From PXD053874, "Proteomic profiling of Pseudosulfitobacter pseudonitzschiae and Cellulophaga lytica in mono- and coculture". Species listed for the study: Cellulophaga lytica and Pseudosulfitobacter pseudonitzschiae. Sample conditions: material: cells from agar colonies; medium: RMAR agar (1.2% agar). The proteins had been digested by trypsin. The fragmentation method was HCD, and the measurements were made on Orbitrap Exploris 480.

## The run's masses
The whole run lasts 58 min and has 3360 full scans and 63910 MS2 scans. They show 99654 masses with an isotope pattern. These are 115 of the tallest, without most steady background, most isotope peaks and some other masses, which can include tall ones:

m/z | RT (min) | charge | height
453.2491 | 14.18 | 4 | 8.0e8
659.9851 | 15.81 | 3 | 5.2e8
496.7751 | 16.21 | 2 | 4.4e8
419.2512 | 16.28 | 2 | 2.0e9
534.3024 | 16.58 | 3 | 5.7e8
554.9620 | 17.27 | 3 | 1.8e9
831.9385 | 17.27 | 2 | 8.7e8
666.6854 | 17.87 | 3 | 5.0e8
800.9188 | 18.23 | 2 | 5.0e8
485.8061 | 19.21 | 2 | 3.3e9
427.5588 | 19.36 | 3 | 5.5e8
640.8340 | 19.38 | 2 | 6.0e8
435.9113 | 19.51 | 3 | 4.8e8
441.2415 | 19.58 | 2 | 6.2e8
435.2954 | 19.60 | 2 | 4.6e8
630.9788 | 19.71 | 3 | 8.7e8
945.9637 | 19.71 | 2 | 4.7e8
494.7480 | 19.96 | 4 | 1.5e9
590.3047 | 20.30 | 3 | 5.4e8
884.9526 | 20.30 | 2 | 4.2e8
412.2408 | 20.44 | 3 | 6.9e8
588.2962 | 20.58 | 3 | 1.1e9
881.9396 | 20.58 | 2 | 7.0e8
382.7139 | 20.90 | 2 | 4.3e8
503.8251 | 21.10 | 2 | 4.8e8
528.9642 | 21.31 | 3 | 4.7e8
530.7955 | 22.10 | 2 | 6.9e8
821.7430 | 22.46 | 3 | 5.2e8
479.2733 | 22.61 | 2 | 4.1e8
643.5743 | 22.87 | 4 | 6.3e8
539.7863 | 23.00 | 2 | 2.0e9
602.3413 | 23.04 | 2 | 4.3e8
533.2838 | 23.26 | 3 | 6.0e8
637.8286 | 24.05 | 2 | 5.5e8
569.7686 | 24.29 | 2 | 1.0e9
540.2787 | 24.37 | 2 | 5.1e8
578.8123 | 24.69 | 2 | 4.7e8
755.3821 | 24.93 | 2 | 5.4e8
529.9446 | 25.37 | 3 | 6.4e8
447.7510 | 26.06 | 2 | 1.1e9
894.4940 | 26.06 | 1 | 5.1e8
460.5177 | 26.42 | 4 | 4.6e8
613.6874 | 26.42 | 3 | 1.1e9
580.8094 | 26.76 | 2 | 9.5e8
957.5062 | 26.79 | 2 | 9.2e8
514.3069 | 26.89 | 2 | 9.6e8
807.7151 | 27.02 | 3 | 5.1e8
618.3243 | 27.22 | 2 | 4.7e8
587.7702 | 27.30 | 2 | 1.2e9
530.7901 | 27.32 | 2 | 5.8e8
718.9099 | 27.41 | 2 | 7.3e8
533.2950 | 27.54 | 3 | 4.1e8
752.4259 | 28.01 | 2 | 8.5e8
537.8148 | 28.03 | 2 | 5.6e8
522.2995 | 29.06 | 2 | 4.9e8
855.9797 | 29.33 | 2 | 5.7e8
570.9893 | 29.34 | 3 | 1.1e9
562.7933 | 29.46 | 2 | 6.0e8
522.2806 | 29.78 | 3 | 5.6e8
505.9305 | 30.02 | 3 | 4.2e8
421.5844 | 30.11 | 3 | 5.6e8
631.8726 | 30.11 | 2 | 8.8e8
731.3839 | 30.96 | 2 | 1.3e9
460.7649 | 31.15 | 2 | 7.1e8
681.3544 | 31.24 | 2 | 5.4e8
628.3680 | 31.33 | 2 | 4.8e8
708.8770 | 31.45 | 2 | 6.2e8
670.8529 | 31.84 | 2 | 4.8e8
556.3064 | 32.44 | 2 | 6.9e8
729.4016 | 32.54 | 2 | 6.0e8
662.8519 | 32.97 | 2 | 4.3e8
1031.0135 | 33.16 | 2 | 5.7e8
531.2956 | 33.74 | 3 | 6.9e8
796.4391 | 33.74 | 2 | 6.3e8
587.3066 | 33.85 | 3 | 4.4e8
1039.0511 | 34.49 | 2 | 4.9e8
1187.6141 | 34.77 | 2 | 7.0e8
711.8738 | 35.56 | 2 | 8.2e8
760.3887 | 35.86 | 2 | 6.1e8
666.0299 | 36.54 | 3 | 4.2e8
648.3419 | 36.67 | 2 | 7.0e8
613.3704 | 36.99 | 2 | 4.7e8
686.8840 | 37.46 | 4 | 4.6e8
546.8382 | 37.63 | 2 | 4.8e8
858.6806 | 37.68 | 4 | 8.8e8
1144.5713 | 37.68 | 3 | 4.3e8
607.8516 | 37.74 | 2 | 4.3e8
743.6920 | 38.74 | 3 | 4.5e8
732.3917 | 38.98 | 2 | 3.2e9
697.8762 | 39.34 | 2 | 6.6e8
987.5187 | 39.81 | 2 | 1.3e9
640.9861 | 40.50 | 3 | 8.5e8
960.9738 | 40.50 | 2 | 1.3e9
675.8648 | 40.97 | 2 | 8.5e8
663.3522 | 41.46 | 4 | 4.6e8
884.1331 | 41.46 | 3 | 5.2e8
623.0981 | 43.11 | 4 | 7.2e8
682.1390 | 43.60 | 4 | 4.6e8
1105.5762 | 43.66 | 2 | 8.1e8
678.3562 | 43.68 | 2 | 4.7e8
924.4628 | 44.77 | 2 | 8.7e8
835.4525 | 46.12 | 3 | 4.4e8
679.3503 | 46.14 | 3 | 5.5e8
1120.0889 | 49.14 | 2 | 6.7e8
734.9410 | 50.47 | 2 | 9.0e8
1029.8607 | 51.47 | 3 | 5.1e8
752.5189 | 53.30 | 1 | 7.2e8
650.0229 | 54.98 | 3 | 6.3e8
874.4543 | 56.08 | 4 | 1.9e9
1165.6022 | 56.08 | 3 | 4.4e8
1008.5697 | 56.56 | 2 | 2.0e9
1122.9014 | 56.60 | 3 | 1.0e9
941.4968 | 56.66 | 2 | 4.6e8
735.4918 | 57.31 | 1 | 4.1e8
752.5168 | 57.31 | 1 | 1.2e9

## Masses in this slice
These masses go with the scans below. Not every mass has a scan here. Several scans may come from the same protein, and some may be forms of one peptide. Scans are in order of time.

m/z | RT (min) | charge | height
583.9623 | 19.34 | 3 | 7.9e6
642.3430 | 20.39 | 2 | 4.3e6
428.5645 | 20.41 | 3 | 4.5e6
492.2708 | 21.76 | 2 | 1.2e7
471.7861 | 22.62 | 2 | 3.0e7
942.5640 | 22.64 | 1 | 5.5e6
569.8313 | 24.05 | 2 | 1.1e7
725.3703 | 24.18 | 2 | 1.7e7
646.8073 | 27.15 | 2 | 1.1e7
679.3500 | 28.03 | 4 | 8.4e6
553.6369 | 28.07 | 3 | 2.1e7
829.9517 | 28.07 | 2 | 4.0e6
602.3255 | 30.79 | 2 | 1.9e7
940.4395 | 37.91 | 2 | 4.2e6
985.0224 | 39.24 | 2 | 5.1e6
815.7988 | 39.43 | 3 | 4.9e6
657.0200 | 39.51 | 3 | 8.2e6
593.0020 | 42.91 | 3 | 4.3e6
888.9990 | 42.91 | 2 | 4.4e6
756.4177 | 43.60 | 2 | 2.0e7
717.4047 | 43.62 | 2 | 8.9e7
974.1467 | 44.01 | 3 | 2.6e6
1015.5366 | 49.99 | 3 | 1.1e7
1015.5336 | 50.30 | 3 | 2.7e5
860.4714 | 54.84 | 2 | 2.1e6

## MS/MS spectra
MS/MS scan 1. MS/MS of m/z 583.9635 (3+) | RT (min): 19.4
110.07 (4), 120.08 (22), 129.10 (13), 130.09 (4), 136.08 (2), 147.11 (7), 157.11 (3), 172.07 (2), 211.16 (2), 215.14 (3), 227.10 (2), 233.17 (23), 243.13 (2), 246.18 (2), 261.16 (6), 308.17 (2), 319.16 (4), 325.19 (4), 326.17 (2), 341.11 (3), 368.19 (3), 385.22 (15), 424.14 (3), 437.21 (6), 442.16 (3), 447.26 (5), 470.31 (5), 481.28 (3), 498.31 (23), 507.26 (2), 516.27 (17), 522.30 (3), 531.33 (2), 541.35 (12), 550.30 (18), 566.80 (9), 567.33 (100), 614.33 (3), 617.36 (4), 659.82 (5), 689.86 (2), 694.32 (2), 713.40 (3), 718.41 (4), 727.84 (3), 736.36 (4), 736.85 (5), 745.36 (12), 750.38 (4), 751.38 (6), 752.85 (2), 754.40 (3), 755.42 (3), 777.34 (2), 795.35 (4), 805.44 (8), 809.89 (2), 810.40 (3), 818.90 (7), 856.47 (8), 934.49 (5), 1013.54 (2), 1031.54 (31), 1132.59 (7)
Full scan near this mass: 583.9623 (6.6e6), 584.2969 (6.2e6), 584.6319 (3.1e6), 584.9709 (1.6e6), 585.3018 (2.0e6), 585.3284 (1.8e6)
Proposed peptides:
1) LFGNGETPESTGIKGDK | 99%
Source protein: Arginine--tRNA ligase (argS, F0RF25)
Ions assigned: imm(F) at 120.08; y1-H2O at 129.10; y1-NH3 at 130.09; y1 at 147.11; GN internal at 172.07; PE internal at 227.10; a2 at 233.17; b2 at 261.16; y3 at 319.16; y4 at 447.26; y10-H2O^2+ at 507.26; y10^2+ at 516.27; y11^2+ at 566.80; y6 at 617.36; y13^2+ at 659.82; y7 at 718.41; b15-NH3^2+ at 736.36; y15-NH3^2+ at 736.85; y15^2+ at 745.36; y8 at 805.44; y16-H2O^2+ at 809.89; y16-H2O^2+ isotope at 810.40; y16^2+ at 818.90; y9 at 934.49; y10 at 1031.54; y11 at 1132.59

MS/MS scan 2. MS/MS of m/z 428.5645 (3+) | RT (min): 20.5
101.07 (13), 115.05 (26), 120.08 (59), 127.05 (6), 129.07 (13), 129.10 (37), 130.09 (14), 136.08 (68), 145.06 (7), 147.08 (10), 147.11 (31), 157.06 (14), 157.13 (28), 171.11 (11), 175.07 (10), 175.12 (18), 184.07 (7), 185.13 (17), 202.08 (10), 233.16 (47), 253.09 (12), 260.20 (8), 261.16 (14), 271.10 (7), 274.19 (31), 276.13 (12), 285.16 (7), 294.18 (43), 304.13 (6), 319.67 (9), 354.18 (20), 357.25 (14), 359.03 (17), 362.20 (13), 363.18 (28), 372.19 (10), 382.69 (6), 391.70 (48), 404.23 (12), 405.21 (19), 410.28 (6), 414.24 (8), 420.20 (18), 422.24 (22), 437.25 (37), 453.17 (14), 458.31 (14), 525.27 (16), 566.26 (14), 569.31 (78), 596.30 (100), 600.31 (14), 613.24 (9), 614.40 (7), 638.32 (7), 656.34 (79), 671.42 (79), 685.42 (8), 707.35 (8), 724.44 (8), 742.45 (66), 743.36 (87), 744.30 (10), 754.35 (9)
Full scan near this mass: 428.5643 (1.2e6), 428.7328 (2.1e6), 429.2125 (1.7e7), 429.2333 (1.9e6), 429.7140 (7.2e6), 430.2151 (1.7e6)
Proposed peptides:
1) GDKLVGNYYVR | 90%
Source protein: Arginine--tRNA ligase (argS, F0RF25)
Ions assigned: imm(Y) at 136.08; a2 at 145.06; y1 at 175.12; y2 at 274.19; b4 at 414.24; y3 at 437.25; y4 at 600.31; y6-NH3 at 754.35
Likely interfering peptide: GGSSFQFK, charge 2, m/z 429.21; its peaks: b2 at 115.05; y1 at 147.11; b3 at 202.08; y2 at 294.18; y3 at 422.24; y4 at 569.31; y5 at 656.34

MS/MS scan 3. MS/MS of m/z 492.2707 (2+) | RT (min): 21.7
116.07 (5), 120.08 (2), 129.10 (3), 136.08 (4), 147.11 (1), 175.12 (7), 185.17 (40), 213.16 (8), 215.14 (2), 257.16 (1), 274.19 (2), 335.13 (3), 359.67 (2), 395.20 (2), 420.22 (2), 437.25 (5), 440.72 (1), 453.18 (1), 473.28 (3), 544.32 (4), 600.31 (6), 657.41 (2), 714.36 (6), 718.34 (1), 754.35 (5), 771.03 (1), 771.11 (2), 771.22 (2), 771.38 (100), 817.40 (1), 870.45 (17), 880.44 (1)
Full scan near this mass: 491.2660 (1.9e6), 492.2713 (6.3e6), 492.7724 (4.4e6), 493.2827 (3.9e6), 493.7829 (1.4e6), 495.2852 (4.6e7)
Compared with scan 2, this peptide measures about 300.14 Da lighter. The peaks in common include that scan's y1, y2, y3 and y4.
Proposed peptides:
1) LVGNYYVR | 99%
Source protein: Arginine--tRNA ligase (argS, F0RF25)
Ions assigned: imm(Y) at 136.08; y1 at 175.12; a2 at 185.17; b2 at 213.16; y2-NH3 at 257.16; y2 at 274.19; GNY internal at 335.13; y3-NH3 at 420.22; y3 at 437.25; y4 at 600.31; y5 at 714.36; y6-NH3 at 754.35; y6 at 771.38; y7 at 870.45

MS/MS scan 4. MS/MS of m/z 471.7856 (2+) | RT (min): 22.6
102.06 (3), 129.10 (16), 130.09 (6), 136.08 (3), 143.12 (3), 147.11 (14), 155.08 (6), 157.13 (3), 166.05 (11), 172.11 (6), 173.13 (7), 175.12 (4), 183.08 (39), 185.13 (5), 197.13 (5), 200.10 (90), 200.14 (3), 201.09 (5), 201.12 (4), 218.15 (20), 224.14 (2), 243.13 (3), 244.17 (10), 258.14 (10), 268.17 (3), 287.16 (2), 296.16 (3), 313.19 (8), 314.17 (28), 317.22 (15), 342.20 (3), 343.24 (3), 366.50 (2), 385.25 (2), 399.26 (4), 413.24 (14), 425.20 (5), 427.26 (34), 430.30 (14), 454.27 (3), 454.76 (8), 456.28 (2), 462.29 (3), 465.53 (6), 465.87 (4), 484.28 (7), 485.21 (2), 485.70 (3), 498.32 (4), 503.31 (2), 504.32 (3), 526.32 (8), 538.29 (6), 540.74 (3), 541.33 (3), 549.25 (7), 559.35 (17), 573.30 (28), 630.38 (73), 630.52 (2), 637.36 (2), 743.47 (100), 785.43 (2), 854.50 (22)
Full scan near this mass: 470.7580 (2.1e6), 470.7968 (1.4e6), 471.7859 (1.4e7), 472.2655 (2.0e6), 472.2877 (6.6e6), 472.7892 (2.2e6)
Proposed peptides:
1) AQIAELVAK | 99%
Source protein: Arginine--tRNA ligase (argS, F0RF25)
Ions assigned: imm(E) at 102.06; y1-H2O at 129.10; y1-NH3 at 130.09; y1 at 147.11; IA-CO internal at 157.13; a2 at 172.11; b2-NH3 at 183.08; IA internal at 185.13; b2 at 200.10; y2-H2O at 200.14; AE internal at 201.09; y2-NH3 at 201.12; y2 at 218.15; EL internal at 243.13; b3-NH3 at 296.16; b3 at 313.19; IAE internal at 314.17; y3 at 317.22; ELV internal at 342.20; AELV internal at 413.24; y8-H2O^2+ at 427.26; y4 at 430.30; y5-H2O at 541.33; y5 at 559.35; y6 at 630.38; y7 at 743.47; y8-NH3 at 854.50

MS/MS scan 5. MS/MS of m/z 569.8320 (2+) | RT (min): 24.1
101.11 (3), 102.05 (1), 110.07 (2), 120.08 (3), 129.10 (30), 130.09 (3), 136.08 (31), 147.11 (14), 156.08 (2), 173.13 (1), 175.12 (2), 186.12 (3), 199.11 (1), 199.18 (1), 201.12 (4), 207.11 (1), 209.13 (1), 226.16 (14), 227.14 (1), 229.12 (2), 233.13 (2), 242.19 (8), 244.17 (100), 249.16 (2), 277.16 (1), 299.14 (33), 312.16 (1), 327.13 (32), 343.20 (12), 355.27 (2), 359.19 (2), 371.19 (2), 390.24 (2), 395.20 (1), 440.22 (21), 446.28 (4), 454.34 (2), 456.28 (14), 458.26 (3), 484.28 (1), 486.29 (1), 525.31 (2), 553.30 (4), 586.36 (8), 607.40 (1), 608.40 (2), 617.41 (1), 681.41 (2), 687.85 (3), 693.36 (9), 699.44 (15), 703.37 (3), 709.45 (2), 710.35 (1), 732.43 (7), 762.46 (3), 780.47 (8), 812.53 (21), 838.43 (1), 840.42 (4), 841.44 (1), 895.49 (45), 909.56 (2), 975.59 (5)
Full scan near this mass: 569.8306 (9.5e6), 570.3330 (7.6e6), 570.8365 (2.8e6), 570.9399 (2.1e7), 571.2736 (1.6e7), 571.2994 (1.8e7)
Proposed peptides:
1) YYILKVDPK | 99%
Source protein: Arginine--tRNA ligase (argS, F0RF25)
Ions assigned: imm(K) at 101.11; y1-H2O at 129.10; y1-NH3 at 130.09; imm(Y) at 136.08; y1 at 147.11; y2-H2O at 226.16; y2-NH3 at 227.14; LK internal at 242.19; y2 at 244.17; YI-CO internal at 249.16; YI internal at 277.16; a2 at 299.14; VDP internal at 312.16; b2 at 327.13; KVD internal at 343.20; ILK internal at 355.27; y3 at 359.19; YIL internal at 390.24; b3 at 440.22; ILKV internal at 454.34; LKVD internal at 456.28; y4 at 458.26; b4 at 553.30; y5 at 586.36; y6 at 699.44; b6-H2O at 762.46; b6 at 780.47; y7 at 812.53; b7 at 895.49; y8 at 975.59

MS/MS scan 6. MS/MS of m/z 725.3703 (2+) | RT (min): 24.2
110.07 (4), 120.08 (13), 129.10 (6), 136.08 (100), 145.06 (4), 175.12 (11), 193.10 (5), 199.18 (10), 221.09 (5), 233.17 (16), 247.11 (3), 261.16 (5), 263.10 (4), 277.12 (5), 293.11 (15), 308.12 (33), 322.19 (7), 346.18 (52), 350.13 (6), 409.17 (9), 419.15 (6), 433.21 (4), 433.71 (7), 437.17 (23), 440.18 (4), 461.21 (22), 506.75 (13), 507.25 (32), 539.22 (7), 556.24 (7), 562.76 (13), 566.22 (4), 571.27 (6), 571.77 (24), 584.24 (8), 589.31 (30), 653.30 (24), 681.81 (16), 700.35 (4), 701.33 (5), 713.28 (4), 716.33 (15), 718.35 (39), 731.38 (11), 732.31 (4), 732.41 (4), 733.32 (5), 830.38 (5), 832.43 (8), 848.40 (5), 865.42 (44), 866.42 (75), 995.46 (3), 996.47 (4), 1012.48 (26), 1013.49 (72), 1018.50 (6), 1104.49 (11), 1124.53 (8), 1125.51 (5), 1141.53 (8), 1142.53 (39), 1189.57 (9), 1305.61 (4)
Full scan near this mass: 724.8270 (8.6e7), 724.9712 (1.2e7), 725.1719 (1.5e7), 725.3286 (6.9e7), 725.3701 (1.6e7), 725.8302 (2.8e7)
Compared with scan 1, the neutral mass is about 300.14 Da lighter. Recurring here: scan 1's b2. Shifted by that mass: scan 1's y10 to 731.38 (y7 here), y11 to 832.43 (y8 here).
Proposed peptides:
1) LFGNGETPESTGIK | 90%
Source protein: Arginine--tRNA ligase (argS, F0RF25)
Ions assigned: imm(F) at 120.08; y1-H2O at 129.10; a2 at 233.17; b2 at 261.16; b7-H2O at 701.33; y7 at 731.38; y8 at 832.43; y10 at 1018.50; y12 at 1189.57
Likely interfering peptide: SGYEFFEKDGNR, charge 2, m/z 724.83; its peaks: b2 at 145.06; y1 at 175.12; b3 at 308.12; y3 at 346.18; b4 at 437.17; y4 at 461.21; b5 at 584.24; y5 at 589.31; y6 at 718.35; y7 at 865.42; y8 at 1012.48; y9 at 1141.53

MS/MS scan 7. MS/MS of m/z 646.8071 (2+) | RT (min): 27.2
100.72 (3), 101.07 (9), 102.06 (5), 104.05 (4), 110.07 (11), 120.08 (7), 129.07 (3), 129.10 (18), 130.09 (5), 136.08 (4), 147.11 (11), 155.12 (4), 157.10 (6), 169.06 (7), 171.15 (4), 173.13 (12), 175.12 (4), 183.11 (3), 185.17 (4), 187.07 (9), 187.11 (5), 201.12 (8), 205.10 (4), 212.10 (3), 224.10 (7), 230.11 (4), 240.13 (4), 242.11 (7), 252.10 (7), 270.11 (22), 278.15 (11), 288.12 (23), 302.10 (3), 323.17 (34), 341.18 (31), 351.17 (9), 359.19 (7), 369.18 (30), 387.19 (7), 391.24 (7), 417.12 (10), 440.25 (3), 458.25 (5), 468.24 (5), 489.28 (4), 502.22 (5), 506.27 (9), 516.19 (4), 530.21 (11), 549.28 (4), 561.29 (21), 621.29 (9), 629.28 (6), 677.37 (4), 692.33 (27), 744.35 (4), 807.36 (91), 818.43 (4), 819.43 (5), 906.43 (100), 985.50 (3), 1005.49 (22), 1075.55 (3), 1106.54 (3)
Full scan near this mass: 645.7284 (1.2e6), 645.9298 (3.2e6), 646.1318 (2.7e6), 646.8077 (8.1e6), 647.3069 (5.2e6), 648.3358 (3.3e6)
Proposed peptides:
1) EGTVVDADDLMK | 99%
Source protein: Arginine--tRNA ligase (argS, F0RF25)
Ions assigned: a1 at 102.06; imm(M) at 104.05; y1-H2O at 129.10; y1-NH3 at 130.09; y1 at 147.11; b2-H2O at 169.06; TV-CO internal at 173.13; TV-H2O internal at 183.11; b2 at 187.07; TV internal at 201.12; b3-H2O at 270.11; y2 at 278.15; b3 at 288.12; DAD internal at 302.10; a4 at 359.19; b4-H2O at 369.18; b4 at 387.19; y3 at 391.24; DADD internal at 417.12; b5-H2O at 468.24; y4 at 506.27; y5 at 621.29; y6 at 692.33; y7 at 807.36; y8 at 906.43; y9 at 1005.49; y10 at 1106.54

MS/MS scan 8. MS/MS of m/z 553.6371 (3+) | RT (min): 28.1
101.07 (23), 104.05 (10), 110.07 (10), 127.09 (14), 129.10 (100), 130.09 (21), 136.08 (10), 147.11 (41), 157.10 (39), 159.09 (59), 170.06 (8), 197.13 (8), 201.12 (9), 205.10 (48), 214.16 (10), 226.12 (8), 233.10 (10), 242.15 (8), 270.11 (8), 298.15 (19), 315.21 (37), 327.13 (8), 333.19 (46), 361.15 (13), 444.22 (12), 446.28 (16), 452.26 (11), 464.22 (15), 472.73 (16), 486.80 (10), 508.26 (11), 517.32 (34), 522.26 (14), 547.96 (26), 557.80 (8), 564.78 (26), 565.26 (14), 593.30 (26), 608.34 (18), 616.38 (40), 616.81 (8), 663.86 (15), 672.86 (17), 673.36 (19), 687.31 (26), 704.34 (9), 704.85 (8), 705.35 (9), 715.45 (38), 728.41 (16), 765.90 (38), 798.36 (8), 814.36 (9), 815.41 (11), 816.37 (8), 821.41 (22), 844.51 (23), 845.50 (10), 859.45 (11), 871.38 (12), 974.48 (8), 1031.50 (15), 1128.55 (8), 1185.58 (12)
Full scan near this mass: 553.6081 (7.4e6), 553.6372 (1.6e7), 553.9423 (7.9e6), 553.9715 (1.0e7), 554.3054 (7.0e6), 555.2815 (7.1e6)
Proposed peptides:
1) KWEAGDKEVVALWK | 99%
Source protein: Arginine--tRNA ligase (argS, F0RF25)
Ions assigned: y1-H2O at 129.10; y1-NH3 at 130.09; y1 at 147.11; imm(W) at 159.09; b2-NH3 at 298.15; y2 at 333.19; b3 at 444.22; y3 at 446.28; b8-NH3^2+ at 464.22; b8^2+ at 472.73; y8^2+ at 486.80; y4 at 517.32; b9^2+ at 522.26; precursor-NH3^3+ at 547.96; y11^2+ at 608.34; y5 at 616.38; b12^2+ at 663.86; y12^2+ at 672.86; y12^2+ isotope at 673.36; b6 at 687.31; y6 at 715.45; y13^2+ at 765.90; b7 at 815.41
Likely interfering peptide: TMQLGPGDMYLHPAK, charge 3, m/z 553.61; its peaks: b2 at 233.10; y3 at 315.21; b3 at 361.15; y4 at 452.26; y6 at 728.41; y7 at 859.45; y8 at 974.48; y9 at 1031.50; y10 at 1128.55; y11 at 1185.58

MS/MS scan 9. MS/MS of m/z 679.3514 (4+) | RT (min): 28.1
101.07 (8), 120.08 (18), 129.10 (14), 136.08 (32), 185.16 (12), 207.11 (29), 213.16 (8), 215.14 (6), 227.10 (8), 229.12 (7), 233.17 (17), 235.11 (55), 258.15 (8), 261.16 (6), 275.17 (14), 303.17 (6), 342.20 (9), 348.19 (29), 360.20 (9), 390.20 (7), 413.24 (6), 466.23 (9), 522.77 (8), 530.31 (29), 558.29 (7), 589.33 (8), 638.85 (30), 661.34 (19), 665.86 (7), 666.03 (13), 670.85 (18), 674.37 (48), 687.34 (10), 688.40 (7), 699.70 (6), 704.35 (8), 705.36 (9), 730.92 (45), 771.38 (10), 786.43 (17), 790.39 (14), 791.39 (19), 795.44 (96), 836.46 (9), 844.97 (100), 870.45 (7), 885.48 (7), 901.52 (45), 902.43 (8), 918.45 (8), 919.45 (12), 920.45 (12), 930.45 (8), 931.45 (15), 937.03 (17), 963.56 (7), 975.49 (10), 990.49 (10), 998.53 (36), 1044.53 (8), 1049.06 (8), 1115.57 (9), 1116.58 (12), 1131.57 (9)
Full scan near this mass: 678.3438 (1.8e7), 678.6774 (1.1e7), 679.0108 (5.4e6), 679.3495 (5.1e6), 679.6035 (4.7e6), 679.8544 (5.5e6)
Relative to scan 1, this peptide measures about 964.51 Da heavier. Shared peaks include scan 1's b2. Moved by the same mass, divided by the ion's charge: scan 1's y10^2+ to 998.53 (y18^2+ here), y11^2+ to 1049.06 (y19^2+ here).
Proposed peptides:
1) LFGNGETPESTGIKGDKLVGNYYVR | 70%
Source protein: Arginine--tRNA ligase (argS, F0RF25), if the peptide is right
Ions assigned: imm(F) at 120.08; imm(Y) at 136.08; a2 at 233.17; b2 at 261.16; y18^3+ at 666.03; y19^3+ at 699.70; y6 at 771.38; y7 at 870.45; y16^2+ at 885.48; y18^2+ at 998.53; y19^2+ at 1049.06
Likely interfering peptide: KHFQYPEIAQEMGIQGR, charge 3, m/z 678.01; its peaks: y3 at 360.20; y5 at 530.31; y6 at 661.34; b5 at 704.35; y7 at 790.39; y8 at 918.45; b7 at 930.45

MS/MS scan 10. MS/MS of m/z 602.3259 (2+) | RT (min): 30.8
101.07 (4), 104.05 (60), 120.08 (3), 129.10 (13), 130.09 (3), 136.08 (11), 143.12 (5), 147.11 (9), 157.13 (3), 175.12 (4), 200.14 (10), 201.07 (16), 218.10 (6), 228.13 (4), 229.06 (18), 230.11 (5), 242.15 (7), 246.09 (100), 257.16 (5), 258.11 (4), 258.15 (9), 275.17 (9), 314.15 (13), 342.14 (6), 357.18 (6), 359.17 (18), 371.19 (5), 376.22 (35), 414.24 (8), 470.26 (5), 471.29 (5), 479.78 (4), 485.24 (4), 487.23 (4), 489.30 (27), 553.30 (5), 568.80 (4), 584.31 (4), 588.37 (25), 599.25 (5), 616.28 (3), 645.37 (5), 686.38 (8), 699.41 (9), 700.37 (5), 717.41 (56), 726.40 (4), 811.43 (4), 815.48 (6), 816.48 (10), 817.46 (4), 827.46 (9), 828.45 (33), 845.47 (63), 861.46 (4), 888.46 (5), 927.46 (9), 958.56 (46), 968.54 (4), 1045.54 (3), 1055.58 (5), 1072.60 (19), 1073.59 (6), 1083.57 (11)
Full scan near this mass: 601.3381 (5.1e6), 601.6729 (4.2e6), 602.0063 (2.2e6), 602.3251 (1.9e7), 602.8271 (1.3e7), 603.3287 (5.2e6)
Proposed peptides:
1) MNIQEVLTQK | 99%
Source protein: Arginine--tRNA ligase (argS, F0RF25)
Ions assigned: imm(Q) at 101.07; imm(M) at 104.05; y1-H2O at 129.10; y1-NH3 at 130.09; y1 at 147.11; NI-CO internal at 200.14; a2 at 218.10; NI internal at 228.13; b2-NH3 at 229.06; TQ internal at 230.11; IQ internal at 242.15; b2 at 246.09; y2-H2O at 257.16; QE internal at 258.11; y2-NH3 at 258.15; y2 at 275.17; b3-NH3 at 342.14; QEV internal at 357.18; b3 at 359.17; IQE internal at 371.19; y3 at 376.22; y7-H2O^2+ at 414.24; IQEV internal at 470.26; y8^2+ at 479.78; b4 at 487.23; y4 at 489.30; y5 at 588.37; b5-NH3 at 599.25; b5 at 616.28; y6-H2O at 699.41; y6 at 717.41; y7-H2O at 827.46; y7-NH3 at 828.45; y7 at 845.47; y8 at 958.56; y9-NH3 at 1055.58; y9 at 1072.60

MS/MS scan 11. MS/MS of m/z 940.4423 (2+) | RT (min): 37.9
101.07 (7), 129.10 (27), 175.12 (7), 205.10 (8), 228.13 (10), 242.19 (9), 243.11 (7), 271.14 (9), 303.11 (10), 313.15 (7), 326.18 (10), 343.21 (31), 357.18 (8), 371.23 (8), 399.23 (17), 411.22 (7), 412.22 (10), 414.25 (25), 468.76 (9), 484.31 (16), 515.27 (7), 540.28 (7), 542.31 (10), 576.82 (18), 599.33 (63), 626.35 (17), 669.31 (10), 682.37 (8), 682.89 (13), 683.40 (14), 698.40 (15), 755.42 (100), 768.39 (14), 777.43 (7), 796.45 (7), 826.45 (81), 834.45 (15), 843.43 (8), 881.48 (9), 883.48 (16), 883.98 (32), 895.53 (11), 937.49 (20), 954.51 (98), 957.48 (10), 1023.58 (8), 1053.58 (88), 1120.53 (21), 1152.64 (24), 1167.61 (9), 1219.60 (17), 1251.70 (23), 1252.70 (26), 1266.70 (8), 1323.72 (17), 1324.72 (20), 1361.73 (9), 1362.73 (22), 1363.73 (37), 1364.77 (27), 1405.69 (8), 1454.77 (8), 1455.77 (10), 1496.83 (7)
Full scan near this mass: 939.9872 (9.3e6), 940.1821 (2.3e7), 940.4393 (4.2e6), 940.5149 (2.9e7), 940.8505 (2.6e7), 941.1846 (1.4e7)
Proposed peptides:
1) TMNQWVYNGFEVTYK | 90%
Source protein: Arginine--tRNA ligase (argS, F0RF25)
Ions assigned: imm(Q) at 101.07; y1-H2O at 129.10; a2 at 205.10; y3 at 411.22; y6-H2O at 768.39; y7 at 843.43; y8 at 957.48; y9 at 1120.53; y10 at 1219.60; y11 at 1405.69
Likely interfering peptide: IKLEPSQVQEVLMGNVVQAGVGQAPAR, charge 3, m/z 940.18; its peaks: y1 at 175.12; b2 at 242.19; y3 at 343.21; y4 at 414.25; b4 at 484.31; y5 at 542.31; y6 at 599.33; y7 at 698.40; y8 at 755.42; y9 at 826.45; b8 at 895.53; y10 at 954.51; b9 at 1023.58; y11 at 1053.58; b10 at 1152.64; b11 at 1251.70; y13 at 1266.70; y14 at 1323.72; y15 at 1454.77

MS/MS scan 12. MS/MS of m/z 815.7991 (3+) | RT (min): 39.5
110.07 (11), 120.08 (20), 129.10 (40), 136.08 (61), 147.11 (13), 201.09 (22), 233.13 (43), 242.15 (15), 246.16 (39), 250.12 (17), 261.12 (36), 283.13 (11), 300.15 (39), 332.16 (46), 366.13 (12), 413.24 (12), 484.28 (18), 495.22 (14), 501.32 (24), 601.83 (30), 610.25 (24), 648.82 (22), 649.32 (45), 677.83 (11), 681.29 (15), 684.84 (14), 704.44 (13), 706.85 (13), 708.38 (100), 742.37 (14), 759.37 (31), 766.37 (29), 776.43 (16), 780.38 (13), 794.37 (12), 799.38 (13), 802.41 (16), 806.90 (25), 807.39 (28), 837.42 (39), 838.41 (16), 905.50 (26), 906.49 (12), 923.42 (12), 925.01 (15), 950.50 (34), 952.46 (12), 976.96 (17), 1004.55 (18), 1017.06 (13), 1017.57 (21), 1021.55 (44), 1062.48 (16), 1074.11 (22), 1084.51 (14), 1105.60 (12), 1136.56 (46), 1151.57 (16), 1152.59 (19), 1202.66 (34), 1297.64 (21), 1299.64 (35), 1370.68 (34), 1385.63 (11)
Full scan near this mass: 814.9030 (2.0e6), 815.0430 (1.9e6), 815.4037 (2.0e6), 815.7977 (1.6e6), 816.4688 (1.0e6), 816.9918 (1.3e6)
Proposed peptides:
1) EAVLAIYKIELPTVEFQPTRK | 99%
Source protein: Arginine--tRNA ligase (argS, F0RF25)
Ions assigned: imm(F) at 120.08; y1-H2O at 129.10; imm(Y) at 136.08; y1 at 147.11; b2 at 201.09; b3 at 300.15; b4 at 413.24; b5 at 484.28; y4 at 501.32; y10^2+ at 601.83; y6 at 776.43; y15^2+ at 925.01; y8 at 1004.55; y9 at 1105.60; y10 at 1202.66

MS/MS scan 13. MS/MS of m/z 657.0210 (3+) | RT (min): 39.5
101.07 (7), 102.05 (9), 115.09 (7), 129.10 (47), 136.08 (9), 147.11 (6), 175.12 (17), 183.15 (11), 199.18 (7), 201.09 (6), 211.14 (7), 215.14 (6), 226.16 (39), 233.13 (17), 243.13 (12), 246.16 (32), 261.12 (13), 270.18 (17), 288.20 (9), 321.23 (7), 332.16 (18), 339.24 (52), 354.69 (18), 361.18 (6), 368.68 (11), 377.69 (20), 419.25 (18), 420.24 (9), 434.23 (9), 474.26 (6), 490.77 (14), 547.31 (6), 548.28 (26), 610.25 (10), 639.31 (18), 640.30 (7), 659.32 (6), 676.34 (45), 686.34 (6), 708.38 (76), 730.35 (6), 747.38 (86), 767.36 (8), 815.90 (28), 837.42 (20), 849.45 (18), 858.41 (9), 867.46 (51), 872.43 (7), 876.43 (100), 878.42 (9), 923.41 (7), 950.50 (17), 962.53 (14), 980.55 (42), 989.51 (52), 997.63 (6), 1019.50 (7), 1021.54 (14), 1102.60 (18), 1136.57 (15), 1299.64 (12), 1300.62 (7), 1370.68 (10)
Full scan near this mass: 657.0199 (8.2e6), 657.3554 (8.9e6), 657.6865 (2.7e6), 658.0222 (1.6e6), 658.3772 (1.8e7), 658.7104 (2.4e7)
Proposed peptides:
1) EAEKQAPILLEAQEMLR | 99%
Source protein: Arginine--tRNA ligase (argS, F0RF25)
Ions assigned: imm(Q) at 101.07; a1 at 102.05; y1 at 175.12; PI-CO internal at 183.15; b2 at 201.09; PI internal at 211.14; LE-CO internal at 215.14; LE internal at 243.13; y2 at 288.20; b7-H2O^2+ at 368.68; b7^2+ at 377.69; y3 at 419.25; b8^2+ at 434.23; b9^2+ at 490.77; b10^2+ at 547.31; y4 at 548.28; b6-H2O at 639.31; b6-NH3 at 640.30; y5-NH3 at 659.32; y5 at 676.34; y6-NH3 at 730.35; y6 at 747.38; b8-H2O at 849.45; y7-H2O at 858.41; b8 at 867.46; y7 at 876.43; b9-H2O at 962.53; b9 at 980.55; y8 at 989.51; y9 at 1102.60

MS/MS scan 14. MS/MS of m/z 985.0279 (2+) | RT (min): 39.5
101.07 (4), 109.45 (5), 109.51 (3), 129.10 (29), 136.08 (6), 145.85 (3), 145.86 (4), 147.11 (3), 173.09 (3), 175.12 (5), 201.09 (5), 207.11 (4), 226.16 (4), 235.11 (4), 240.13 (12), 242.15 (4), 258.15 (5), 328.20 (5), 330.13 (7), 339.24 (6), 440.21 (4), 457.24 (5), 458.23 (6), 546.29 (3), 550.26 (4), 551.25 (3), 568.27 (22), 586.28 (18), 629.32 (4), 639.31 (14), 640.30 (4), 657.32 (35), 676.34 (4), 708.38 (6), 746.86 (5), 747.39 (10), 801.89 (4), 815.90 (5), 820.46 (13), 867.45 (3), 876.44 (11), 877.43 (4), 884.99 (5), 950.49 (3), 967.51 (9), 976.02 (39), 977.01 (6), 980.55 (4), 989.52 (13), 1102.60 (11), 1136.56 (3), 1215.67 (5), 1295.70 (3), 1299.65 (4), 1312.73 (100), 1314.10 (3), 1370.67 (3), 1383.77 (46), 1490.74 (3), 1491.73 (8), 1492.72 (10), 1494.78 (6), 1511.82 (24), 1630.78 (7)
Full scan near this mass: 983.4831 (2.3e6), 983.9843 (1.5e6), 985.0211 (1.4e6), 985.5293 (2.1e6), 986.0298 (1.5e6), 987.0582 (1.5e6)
The same neutral mass as scan 13, in a different charge state and at about the same time. Recurring here: scan 13's b2, b8, b9, y1, y5, y6, y8 and y9.
Proposed peptides:
1) EAEKQAPILLEAQEMLR | 99%
Source protein: Arginine--tRNA ligase (argS, F0RF25)
Ions assigned: imm(Q) at 101.07; a2 at 173.09; y1 at 175.12; b2 at 201.09; EK-H2O internal at 240.13; EK internal at 258.15; KQA internal at 328.20; b3 at 330.13; b4-H2O at 440.21; AEKQ internal at 457.24; b4 at 458.23; b5-H2O at 568.27; b5 at 586.28; a6 at 629.32; b6-H2O at 639.31; b6 at 657.32; y5 at 676.34; y6 at 747.39; y14^2+ at 820.46; b8 at 867.45; y15^2+ at 884.99; precursor-H2O^2+ at 976.02; b9 at 980.55; y8 at 989.52; y9 at 1102.60; y10 at 1215.67; y11-NH3 at 1295.70; y11 at 1312.73; y12 at 1383.77; y13 at 1511.82

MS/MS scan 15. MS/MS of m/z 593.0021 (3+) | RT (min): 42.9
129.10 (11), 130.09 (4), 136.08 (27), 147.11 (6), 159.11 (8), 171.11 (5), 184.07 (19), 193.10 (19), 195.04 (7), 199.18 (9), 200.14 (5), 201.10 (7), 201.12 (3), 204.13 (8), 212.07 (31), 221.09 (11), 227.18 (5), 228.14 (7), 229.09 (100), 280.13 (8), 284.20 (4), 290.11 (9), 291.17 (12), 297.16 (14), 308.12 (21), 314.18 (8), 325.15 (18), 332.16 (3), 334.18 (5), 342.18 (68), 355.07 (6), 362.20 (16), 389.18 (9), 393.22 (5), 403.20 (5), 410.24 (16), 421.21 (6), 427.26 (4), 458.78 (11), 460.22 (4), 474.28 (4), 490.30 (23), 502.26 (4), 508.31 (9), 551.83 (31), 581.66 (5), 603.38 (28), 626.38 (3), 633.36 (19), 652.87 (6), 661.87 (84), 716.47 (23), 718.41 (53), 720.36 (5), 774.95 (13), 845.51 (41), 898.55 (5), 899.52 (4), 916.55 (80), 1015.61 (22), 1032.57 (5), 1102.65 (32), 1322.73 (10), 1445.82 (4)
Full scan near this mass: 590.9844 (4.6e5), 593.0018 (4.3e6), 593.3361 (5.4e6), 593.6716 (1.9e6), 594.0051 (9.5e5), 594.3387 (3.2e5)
Proposed peptides:
1) NNLLGYSVAEILKASGK | 99%
Source protein: Arginine--tRNA ligase (argS, F0RF25)
Ions assigned: y1-H2O at 129.10; y1-NH3 at 130.09; imm(Y) at 136.08; y1 at 147.11; LG internal at 171.11; GY-CO internal at 193.10; LL-CO internal at 199.18; KA internal at 200.14; a2 at 201.10; y2 at 204.13; b2-NH3 at 212.07; GY internal at 221.09; LL internal at 227.18; NL internal at 228.14; b2 at 229.09; LLG internal at 284.20; GYS-H2O internal at 290.11; y3 at 291.17; GYS internal at 308.12; b3-NH3 at 325.15; LGY internal at 334.18; b3 at 342.18; y4 at 362.20; LGYS internal at 421.21; AEIL internal at 427.26; y9^2+ at 458.78; y5 at 490.30; y10^2+ at 508.31; y11^2+ at 551.83; y6 at 603.38; y12^2+ at 633.36; y13-H2O^2+ at 652.87; y13^2+ at 661.87; y7 at 716.47; y14^2+ at 718.41; y15^2+ at 774.95; y8 at 845.51; y9-NH3 at 899.52; y9 at 916.55; y10 at 1015.61; y11 at 1102.65; y13 at 1322.73

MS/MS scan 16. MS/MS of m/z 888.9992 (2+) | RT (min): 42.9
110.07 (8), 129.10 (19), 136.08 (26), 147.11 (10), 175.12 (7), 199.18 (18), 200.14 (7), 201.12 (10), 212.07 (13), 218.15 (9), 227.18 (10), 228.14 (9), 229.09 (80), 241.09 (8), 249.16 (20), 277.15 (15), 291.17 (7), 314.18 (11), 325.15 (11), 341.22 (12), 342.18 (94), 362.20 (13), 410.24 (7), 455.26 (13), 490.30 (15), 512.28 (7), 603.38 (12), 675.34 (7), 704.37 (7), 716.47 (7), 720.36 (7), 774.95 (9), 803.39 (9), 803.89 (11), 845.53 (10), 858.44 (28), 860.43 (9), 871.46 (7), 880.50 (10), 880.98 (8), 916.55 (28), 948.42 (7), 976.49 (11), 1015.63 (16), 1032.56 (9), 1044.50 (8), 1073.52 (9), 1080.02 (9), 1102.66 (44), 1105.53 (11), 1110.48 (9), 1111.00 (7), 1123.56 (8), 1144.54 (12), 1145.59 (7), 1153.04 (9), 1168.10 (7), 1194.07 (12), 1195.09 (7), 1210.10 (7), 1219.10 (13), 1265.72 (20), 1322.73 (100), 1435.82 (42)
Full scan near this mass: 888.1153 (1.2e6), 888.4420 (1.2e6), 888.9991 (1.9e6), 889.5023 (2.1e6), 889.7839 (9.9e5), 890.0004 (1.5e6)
Same neutral mass as scan 15, in a different charge state and at about the same time. The peaks in common include scan 15's y5, y6, y7, y9, y10, y11, y13 and y15^2+.
Proposed peptides:
1) NNLLGYSVAEILKASGK | 99%
Source protein: Arginine--tRNA ligase (argS, F0RF25)
Ions assigned: y1-H2O at 129.10; imm(Y) at 136.08; y1 at 147.11; LL-CO internal at 199.18; KA internal at 200.14; b2-NH3 at 212.07; LL internal at 227.18; NL internal at 228.14; b2 at 229.09; y3 at 291.17; a3 at 314.18; b3-NH3 at 325.15; NLL internal at 341.22; b3 at 342.18; y4 at 362.20; b4 at 455.26; y5 at 490.30; b5 at 512.28; y6 at 603.38; b6 at 675.34; y7 at 716.47; y15^2+ at 774.95; y9 at 916.55; y10 at 1015.63; b10-NH3 at 1044.50; y11 at 1102.66; y12 at 1265.72; y13 at 1322.73; y14 at 1435.82

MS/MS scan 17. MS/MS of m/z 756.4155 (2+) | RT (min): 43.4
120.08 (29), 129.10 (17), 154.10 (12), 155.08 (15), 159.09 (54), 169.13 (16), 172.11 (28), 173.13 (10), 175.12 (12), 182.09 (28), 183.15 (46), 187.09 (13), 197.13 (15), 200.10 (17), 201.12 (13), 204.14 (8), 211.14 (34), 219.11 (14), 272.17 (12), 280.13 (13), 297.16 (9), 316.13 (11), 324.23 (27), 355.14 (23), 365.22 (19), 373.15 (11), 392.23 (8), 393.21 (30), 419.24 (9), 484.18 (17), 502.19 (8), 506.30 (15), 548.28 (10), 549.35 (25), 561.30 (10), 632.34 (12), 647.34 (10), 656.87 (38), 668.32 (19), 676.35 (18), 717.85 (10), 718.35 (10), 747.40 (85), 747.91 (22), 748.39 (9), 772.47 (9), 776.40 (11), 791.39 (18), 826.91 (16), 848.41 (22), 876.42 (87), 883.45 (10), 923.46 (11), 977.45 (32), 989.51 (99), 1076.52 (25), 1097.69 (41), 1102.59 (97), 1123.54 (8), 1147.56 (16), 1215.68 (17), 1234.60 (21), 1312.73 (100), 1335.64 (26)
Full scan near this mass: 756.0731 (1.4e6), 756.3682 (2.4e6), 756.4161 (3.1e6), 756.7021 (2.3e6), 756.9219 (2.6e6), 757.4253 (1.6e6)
Against scan 13, this peptide measures about 457.22 Da lighter. The peaks in common include scan 13's y1, y4, y5, y7, y8 and y9.
Proposed peptides:
1) QAPILLEAQEMLR | 99%
Source protein: Arginine--tRNA ligase (argS, F0RF25)
Ions assigned: a2 at 172.11; y1 at 175.12; b2-H2O at 182.09; PI-CO internal at 183.15; b2 at 200.10; PI internal at 211.14; b3-NH3 at 280.13; b3 at 297.16; PIL internal at 324.23; b4-H2O at 392.23; b4-NH3 at 393.21; b5-NH3 at 506.30; y4 at 548.28; y11^2+ at 656.87; y5 at 676.35; y7 at 876.42; y8 at 989.51; y9 at 1102.59; y10 at 1215.68; y11 at 1312.73
Likely interfering peptide: EGWELAFVTSAVESEAGKGDGK, charge 3, m/z 756.37; its peaks: y2 at 204.14; b3 at 373.15; b4 at 502.19; y6 at 561.30; y7 at 632.34; y9 at 848.41; y10 at 977.45; y11 at 1076.52; y12 at 1147.56; y13 at 1234.60; y14 at 1335.64

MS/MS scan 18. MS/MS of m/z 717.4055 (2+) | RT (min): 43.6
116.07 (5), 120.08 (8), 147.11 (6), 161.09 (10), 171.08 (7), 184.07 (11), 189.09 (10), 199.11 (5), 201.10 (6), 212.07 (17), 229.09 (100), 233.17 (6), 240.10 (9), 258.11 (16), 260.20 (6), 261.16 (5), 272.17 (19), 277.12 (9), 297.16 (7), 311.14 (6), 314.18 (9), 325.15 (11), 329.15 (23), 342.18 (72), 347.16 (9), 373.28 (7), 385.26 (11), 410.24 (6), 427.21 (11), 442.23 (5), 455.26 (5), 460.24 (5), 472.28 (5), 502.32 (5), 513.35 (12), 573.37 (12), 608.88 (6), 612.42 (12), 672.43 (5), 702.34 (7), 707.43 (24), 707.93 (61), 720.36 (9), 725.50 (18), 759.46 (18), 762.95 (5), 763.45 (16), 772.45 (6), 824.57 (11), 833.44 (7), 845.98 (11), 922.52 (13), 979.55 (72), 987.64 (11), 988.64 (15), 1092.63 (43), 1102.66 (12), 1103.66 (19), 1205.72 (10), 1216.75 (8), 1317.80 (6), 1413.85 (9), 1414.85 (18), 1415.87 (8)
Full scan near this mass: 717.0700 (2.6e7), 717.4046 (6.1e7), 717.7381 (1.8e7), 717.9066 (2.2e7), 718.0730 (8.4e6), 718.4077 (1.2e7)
Against scan 16, the neutral mass is about 343.19 Da lighter. Shared peaks include scan 16's b2, b3, b4 and y1. Moved by the same mass: that scan's y6 to 260.20 (y2 here), y7 to 373.28 (y3 here), y9 to 573.37 (y5 here), y10 to 672.43 (y6 here), y11 to 759.46 (y7 here).
Proposed peptides:
1) NNLLGYSVAEILK | 99%
Source protein: Arginine--tRNA ligase (argS, F0RF25)
Ions assigned: y1 at 147.11; a2 at 201.10; b2-NH3 at 212.07; b2 at 229.09; y2 at 260.20; a3 at 314.18; b3-NH3 at 325.15; b3 at 342.18; y3 at 373.28; b4 at 455.26; y4 at 502.32; y5 at 573.37; y6 at 672.43; y7 at 759.46; y8 at 922.52; y9 at 979.55; y10 at 1092.63; y11 at 1205.72
Likely interfering peptide: STSALFEPTLDYVIVKIPR, charge 3, m/z 717.07; its peaks: b2 at 189.09; b4 at 347.16; y3 at 385.26; b5 at 460.24; y4 at 513.35; y5 at 612.42; y6 at 725.50; y7 at 824.57; y8 at 987.64; y9 at 1102.66; y12 at 1413.85

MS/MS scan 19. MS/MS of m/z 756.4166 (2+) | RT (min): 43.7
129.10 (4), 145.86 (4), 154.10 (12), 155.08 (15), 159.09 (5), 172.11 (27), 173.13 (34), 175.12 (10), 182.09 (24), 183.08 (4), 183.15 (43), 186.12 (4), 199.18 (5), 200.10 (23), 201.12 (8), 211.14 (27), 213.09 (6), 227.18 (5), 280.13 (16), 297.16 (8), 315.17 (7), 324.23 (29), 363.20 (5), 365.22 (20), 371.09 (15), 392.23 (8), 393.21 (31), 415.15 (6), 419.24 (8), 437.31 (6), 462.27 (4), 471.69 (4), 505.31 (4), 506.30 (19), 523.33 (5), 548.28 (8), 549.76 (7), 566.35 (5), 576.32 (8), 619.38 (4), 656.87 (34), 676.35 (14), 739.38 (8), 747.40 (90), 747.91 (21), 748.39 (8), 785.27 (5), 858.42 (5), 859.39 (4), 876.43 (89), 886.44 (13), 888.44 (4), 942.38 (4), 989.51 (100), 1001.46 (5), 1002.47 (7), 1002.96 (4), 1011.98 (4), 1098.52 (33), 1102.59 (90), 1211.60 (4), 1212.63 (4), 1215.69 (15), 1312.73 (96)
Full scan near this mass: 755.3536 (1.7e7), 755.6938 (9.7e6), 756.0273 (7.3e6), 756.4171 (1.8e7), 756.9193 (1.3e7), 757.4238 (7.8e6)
Same precursor as scan 17 and at about the same time. Shared peaks include scan 17's y1, y5, y7, y8, y9, y10, y11 and y11^2+.
Proposed peptides:
1) QAPILLEAQEMLR | 99%
Source protein: Arginine--tRNA ligase (argS, F0RF25)
Ions assigned: a2 at 172.11; y1 at 175.12; b2-H2O at 182.09; b2-NH3 at 183.08; PI-CO internal at 183.15; IL-CO internal at 199.18; b2 at 200.10; PI internal at 211.14; IL internal at 227.18; b3-NH3 at 280.13; b3 at 297.16; PIL internal at 324.23; b4-H2O at 392.23; b4-NH3 at 393.21; y3 at 419.24; PILL internal at 437.31; b5-H2O at 505.31; b5-NH3 at 506.30; b5 at 523.33; PILLE internal at 566.35; b6-NH3 at 619.38; y11^2+ at 656.87; y5 at 676.35; y7-H2O at 858.42; y7-NH3 at 859.39; y7 at 876.43; y8 at 989.51; y9 at 1102.59; y10 at 1215.69; y11 at 1312.73

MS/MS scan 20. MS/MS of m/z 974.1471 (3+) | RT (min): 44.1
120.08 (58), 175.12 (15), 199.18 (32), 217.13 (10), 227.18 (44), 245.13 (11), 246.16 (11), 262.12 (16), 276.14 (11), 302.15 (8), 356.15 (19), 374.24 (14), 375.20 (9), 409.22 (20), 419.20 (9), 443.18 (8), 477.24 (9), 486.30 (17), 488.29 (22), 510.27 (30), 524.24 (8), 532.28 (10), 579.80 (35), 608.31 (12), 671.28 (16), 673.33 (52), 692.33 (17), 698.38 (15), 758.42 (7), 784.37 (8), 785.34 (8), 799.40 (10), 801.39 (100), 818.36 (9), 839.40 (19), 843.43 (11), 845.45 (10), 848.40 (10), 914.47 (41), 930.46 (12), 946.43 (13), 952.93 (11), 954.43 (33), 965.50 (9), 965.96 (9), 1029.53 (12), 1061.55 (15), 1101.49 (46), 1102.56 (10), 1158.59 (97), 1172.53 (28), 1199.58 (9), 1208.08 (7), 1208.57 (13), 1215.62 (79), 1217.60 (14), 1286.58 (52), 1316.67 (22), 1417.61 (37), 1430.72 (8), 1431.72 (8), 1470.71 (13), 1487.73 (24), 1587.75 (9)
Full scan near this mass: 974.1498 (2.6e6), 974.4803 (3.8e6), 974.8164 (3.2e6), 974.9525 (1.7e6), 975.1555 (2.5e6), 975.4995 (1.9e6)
Proposed peptides:
1) ILFNPEESVEFQGNTGPFIQYTYAR | 99%
Source protein: Arginine--tRNA ligase (argS, F0RF25)
Ions assigned: imm(F) at 120.08; y1 at 175.12; a2 at 199.18; PF-CO internal at 217.13; b2 at 227.18; PF internal at 245.13; y2 at 246.16; FN internal at 262.12; FQ internal at 276.14; GPF internal at 302.15; PEE internal at 356.15; b3 at 374.24; LFN internal at 375.20; y3 at 409.22; b4 at 488.29; y4 at 510.27; y9^2+ at 579.80; y10^2+ at 608.31; y5 at 673.33; y6-NH3 at 784.37; y14-H2O^2+ at 799.40; y6 at 801.39; b7 at 843.43; y7 at 914.47; b8 at 930.46; b9 at 1029.53; y8 at 1061.55; b10 at 1158.59; y21-H2O^2+ at 1208.08; y21-NH3^2+ at 1208.57; y10 at 1215.62; y11 at 1316.67; y12 at 1430.72; y12 isotope at 1431.72; y13-NH3 at 1470.71; y13 at 1487.73; b14-NH3 at 1587.75

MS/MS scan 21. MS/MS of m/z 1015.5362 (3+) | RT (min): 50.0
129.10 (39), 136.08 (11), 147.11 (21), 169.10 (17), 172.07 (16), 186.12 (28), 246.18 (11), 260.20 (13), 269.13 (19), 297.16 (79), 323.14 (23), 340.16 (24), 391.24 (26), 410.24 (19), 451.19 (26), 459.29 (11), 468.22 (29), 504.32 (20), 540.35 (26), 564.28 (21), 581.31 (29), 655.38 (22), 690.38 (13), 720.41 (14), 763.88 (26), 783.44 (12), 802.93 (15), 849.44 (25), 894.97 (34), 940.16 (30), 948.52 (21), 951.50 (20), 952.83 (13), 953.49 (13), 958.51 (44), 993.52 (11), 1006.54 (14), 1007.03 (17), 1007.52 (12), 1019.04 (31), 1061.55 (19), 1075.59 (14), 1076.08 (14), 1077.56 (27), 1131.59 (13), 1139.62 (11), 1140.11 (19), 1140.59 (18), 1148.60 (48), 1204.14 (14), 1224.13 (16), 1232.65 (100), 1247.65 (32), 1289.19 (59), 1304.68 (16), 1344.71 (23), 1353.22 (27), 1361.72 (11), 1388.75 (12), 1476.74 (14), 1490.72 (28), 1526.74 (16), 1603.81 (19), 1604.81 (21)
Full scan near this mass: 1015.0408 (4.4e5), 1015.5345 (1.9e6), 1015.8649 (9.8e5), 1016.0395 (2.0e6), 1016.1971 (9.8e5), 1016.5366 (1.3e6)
Proposed peptides:
1) GNPAQIGEQIGVYLKDNVAEVENFNVVK | 90%
Source protein: Arginine--tRNA ligase (argS, F0RF25)
Ions assigned: y1-H2O at 129.10; imm(Y) at 136.08; y1 at 147.11; PA internal at 169.10; b2 at 172.07; y2 at 246.18; b3 at 269.13; PAQ internal at 297.16; b4-NH3 at 323.14; b4 at 340.16; PAQI internal at 410.24; b5-NH3 at 451.19; y4 at 459.29; b5 at 468.22; VYLK internal at 504.32; b6-NH3 at 564.28; b6 at 581.31; y6 at 720.41; y14^2+ at 802.93; y7 at 849.44; y8 at 948.52; y26^3+ at 958.51; y18^2+ at 1019.04; y19^2+ at 1075.59; y9 at 1077.56; y10-NH3 at 1131.59; y20^2+ at 1139.62; y20^2+ isotope at 1140.11; y10 at 1148.60; y21^2+ at 1204.14; y22-NH3^2+ at 1224.13; y22^2+ at 1232.65; y11 at 1247.65; y23^2+ at 1289.19; y24-NH3^2+ at 1344.71; y24^2+ at 1353.22; y12 at 1361.72; y25^2+ at 1388.75; y13 at 1476.74; y14 at 1604.81

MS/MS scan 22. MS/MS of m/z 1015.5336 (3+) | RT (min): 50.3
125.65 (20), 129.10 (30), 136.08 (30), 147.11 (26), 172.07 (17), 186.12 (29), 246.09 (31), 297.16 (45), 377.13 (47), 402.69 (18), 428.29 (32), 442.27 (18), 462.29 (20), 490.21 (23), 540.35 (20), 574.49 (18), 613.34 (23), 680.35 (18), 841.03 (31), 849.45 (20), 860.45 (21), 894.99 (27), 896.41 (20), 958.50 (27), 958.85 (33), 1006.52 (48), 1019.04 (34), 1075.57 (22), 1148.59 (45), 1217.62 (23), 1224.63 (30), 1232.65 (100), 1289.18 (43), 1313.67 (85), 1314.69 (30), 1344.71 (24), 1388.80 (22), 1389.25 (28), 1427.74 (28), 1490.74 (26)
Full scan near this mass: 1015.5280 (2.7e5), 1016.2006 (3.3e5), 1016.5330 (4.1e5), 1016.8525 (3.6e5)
Same precursor as scan 21 and at about the same time. Shared peaks include scan 21's b2, y1, y7, y10, y18^2+, y19^2+, y22^2+ and y23^2+.
Proposed peptides:
1) GNPAQIGEQIGVYLKDNVAEVENFNVVK | 90%
Source protein: Arginine--tRNA ligase (argS, F0RF25)
Ions assigned: y1-H2O at 129.10; imm(Y) at 136.08; y1 at 147.11; b2 at 172.07; PAQ internal at 297.16; y4-NH3 at 442.27; y7 at 849.45; y18^2+ at 1019.04; y19^2+ at 1075.57; y10 at 1148.59; y22^2+ at 1232.65; y23^2+ at 1289.18; y24-NH3^2+ at 1344.71

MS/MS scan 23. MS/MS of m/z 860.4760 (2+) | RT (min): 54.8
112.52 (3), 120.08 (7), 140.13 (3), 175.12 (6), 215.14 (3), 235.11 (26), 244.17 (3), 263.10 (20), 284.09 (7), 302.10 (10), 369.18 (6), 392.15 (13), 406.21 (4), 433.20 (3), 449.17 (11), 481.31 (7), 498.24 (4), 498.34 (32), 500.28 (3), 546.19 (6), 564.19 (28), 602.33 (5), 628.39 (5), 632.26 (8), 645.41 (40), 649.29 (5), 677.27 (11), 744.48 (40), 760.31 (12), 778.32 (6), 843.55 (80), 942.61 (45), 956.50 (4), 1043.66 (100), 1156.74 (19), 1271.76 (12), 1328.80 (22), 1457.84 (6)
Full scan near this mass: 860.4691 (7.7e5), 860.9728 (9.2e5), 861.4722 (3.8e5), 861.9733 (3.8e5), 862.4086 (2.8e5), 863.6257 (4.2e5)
Proposed peptides:
1) DFEGDITVVVFPILR | 99%
Source protein: Arginine--tRNA ligase (argS, F0RF25)
Ions assigned: imm(F) at 120.08; y1 at 175.12; IT internal at 215.14; a2 at 235.11; b2 at 263.10; EGD-H2O internal at 284.09; EGD internal at 302.10; b3 at 392.15; b4 at 449.17; y4-NH3 at 481.31; y4 at 498.34; b5-H2O at 546.19; b5 at 564.19; y5-NH3 at 628.39; y5 at 645.41; b6 at 677.27; y6 at 744.48; b7-H2O at 760.31; b7 at 778.32; y7 at 843.55; y8 at 942.61; y9 at 1043.66; y10 at 1156.74; y12 at 1328.80; y13 at 1457.84

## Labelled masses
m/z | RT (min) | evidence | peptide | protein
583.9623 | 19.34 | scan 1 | LFGNGETPESTGIKGDK | argS
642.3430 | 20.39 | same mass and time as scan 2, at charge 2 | GDKLVGNYYVR | argS
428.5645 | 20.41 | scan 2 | GDKLVGNYYVR | argS
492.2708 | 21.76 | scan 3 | LVGNYYVR | argS
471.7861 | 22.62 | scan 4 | AQIAELVAK | argS
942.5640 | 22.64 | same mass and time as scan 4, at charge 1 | AQIAELVAK | argS
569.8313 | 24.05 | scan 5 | YYILKVDPK | argS
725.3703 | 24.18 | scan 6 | LFGNGETPESTGIK | argS
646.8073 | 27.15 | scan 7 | EGTVVDADDLMK | argS
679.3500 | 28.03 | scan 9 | LFGNGETPESTGIKGDKLVGNYYVR (uncertain) | argS, if the peptide is right
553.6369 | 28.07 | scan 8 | KWEAGDKEVVALWK | argS
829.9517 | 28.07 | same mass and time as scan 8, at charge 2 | KWEAGDKEVVALWK | argS
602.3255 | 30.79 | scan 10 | MNIQEVLTQK | argS
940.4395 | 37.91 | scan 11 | TMNQWVYNGFEVTYK | argS
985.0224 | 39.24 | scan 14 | EAEKQAPILLEAQEMLR | argS
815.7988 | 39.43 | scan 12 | EAVLAIYKIELPTVEFQPTRK | argS
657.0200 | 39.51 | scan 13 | EAEKQAPILLEAQEMLR | argS
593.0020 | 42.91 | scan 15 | NNLLGYSVAEILKASGK | argS
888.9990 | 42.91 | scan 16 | NNLLGYSVAEILKASGK | argS
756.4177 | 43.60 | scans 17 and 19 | QAPILLEAQEMLR | argS
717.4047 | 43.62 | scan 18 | NNLLGYSVAEILK | argS
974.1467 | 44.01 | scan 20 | ILFNPEESVEFQGNTGPFIQYTYAR | argS
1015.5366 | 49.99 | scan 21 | GNPAQIGEQIGVYLKDNVAEVENFNVVK | argS
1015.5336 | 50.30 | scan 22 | GNPAQIGEQIGVYLKDNVAEVENFNVVK | argS
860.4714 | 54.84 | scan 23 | DFEGDITVVVFPILR | argS

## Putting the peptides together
- Scans 1, 2, 3, 4, 5, 6, 7, 8, 10, 11, 12, 13, 14, 15, 16, 17, 18, 19, 20, 21, 22 and 23: 18 peptides of Arginine--tRNA ligase (argS, F0RF25). These scans cover residues 1-10, 13-48, 52-79, 134-150, 174-198, 205-213, 219-264, 397-408, 446-454 and 457-481 of its 590 residues. Scan 9 may belong here too.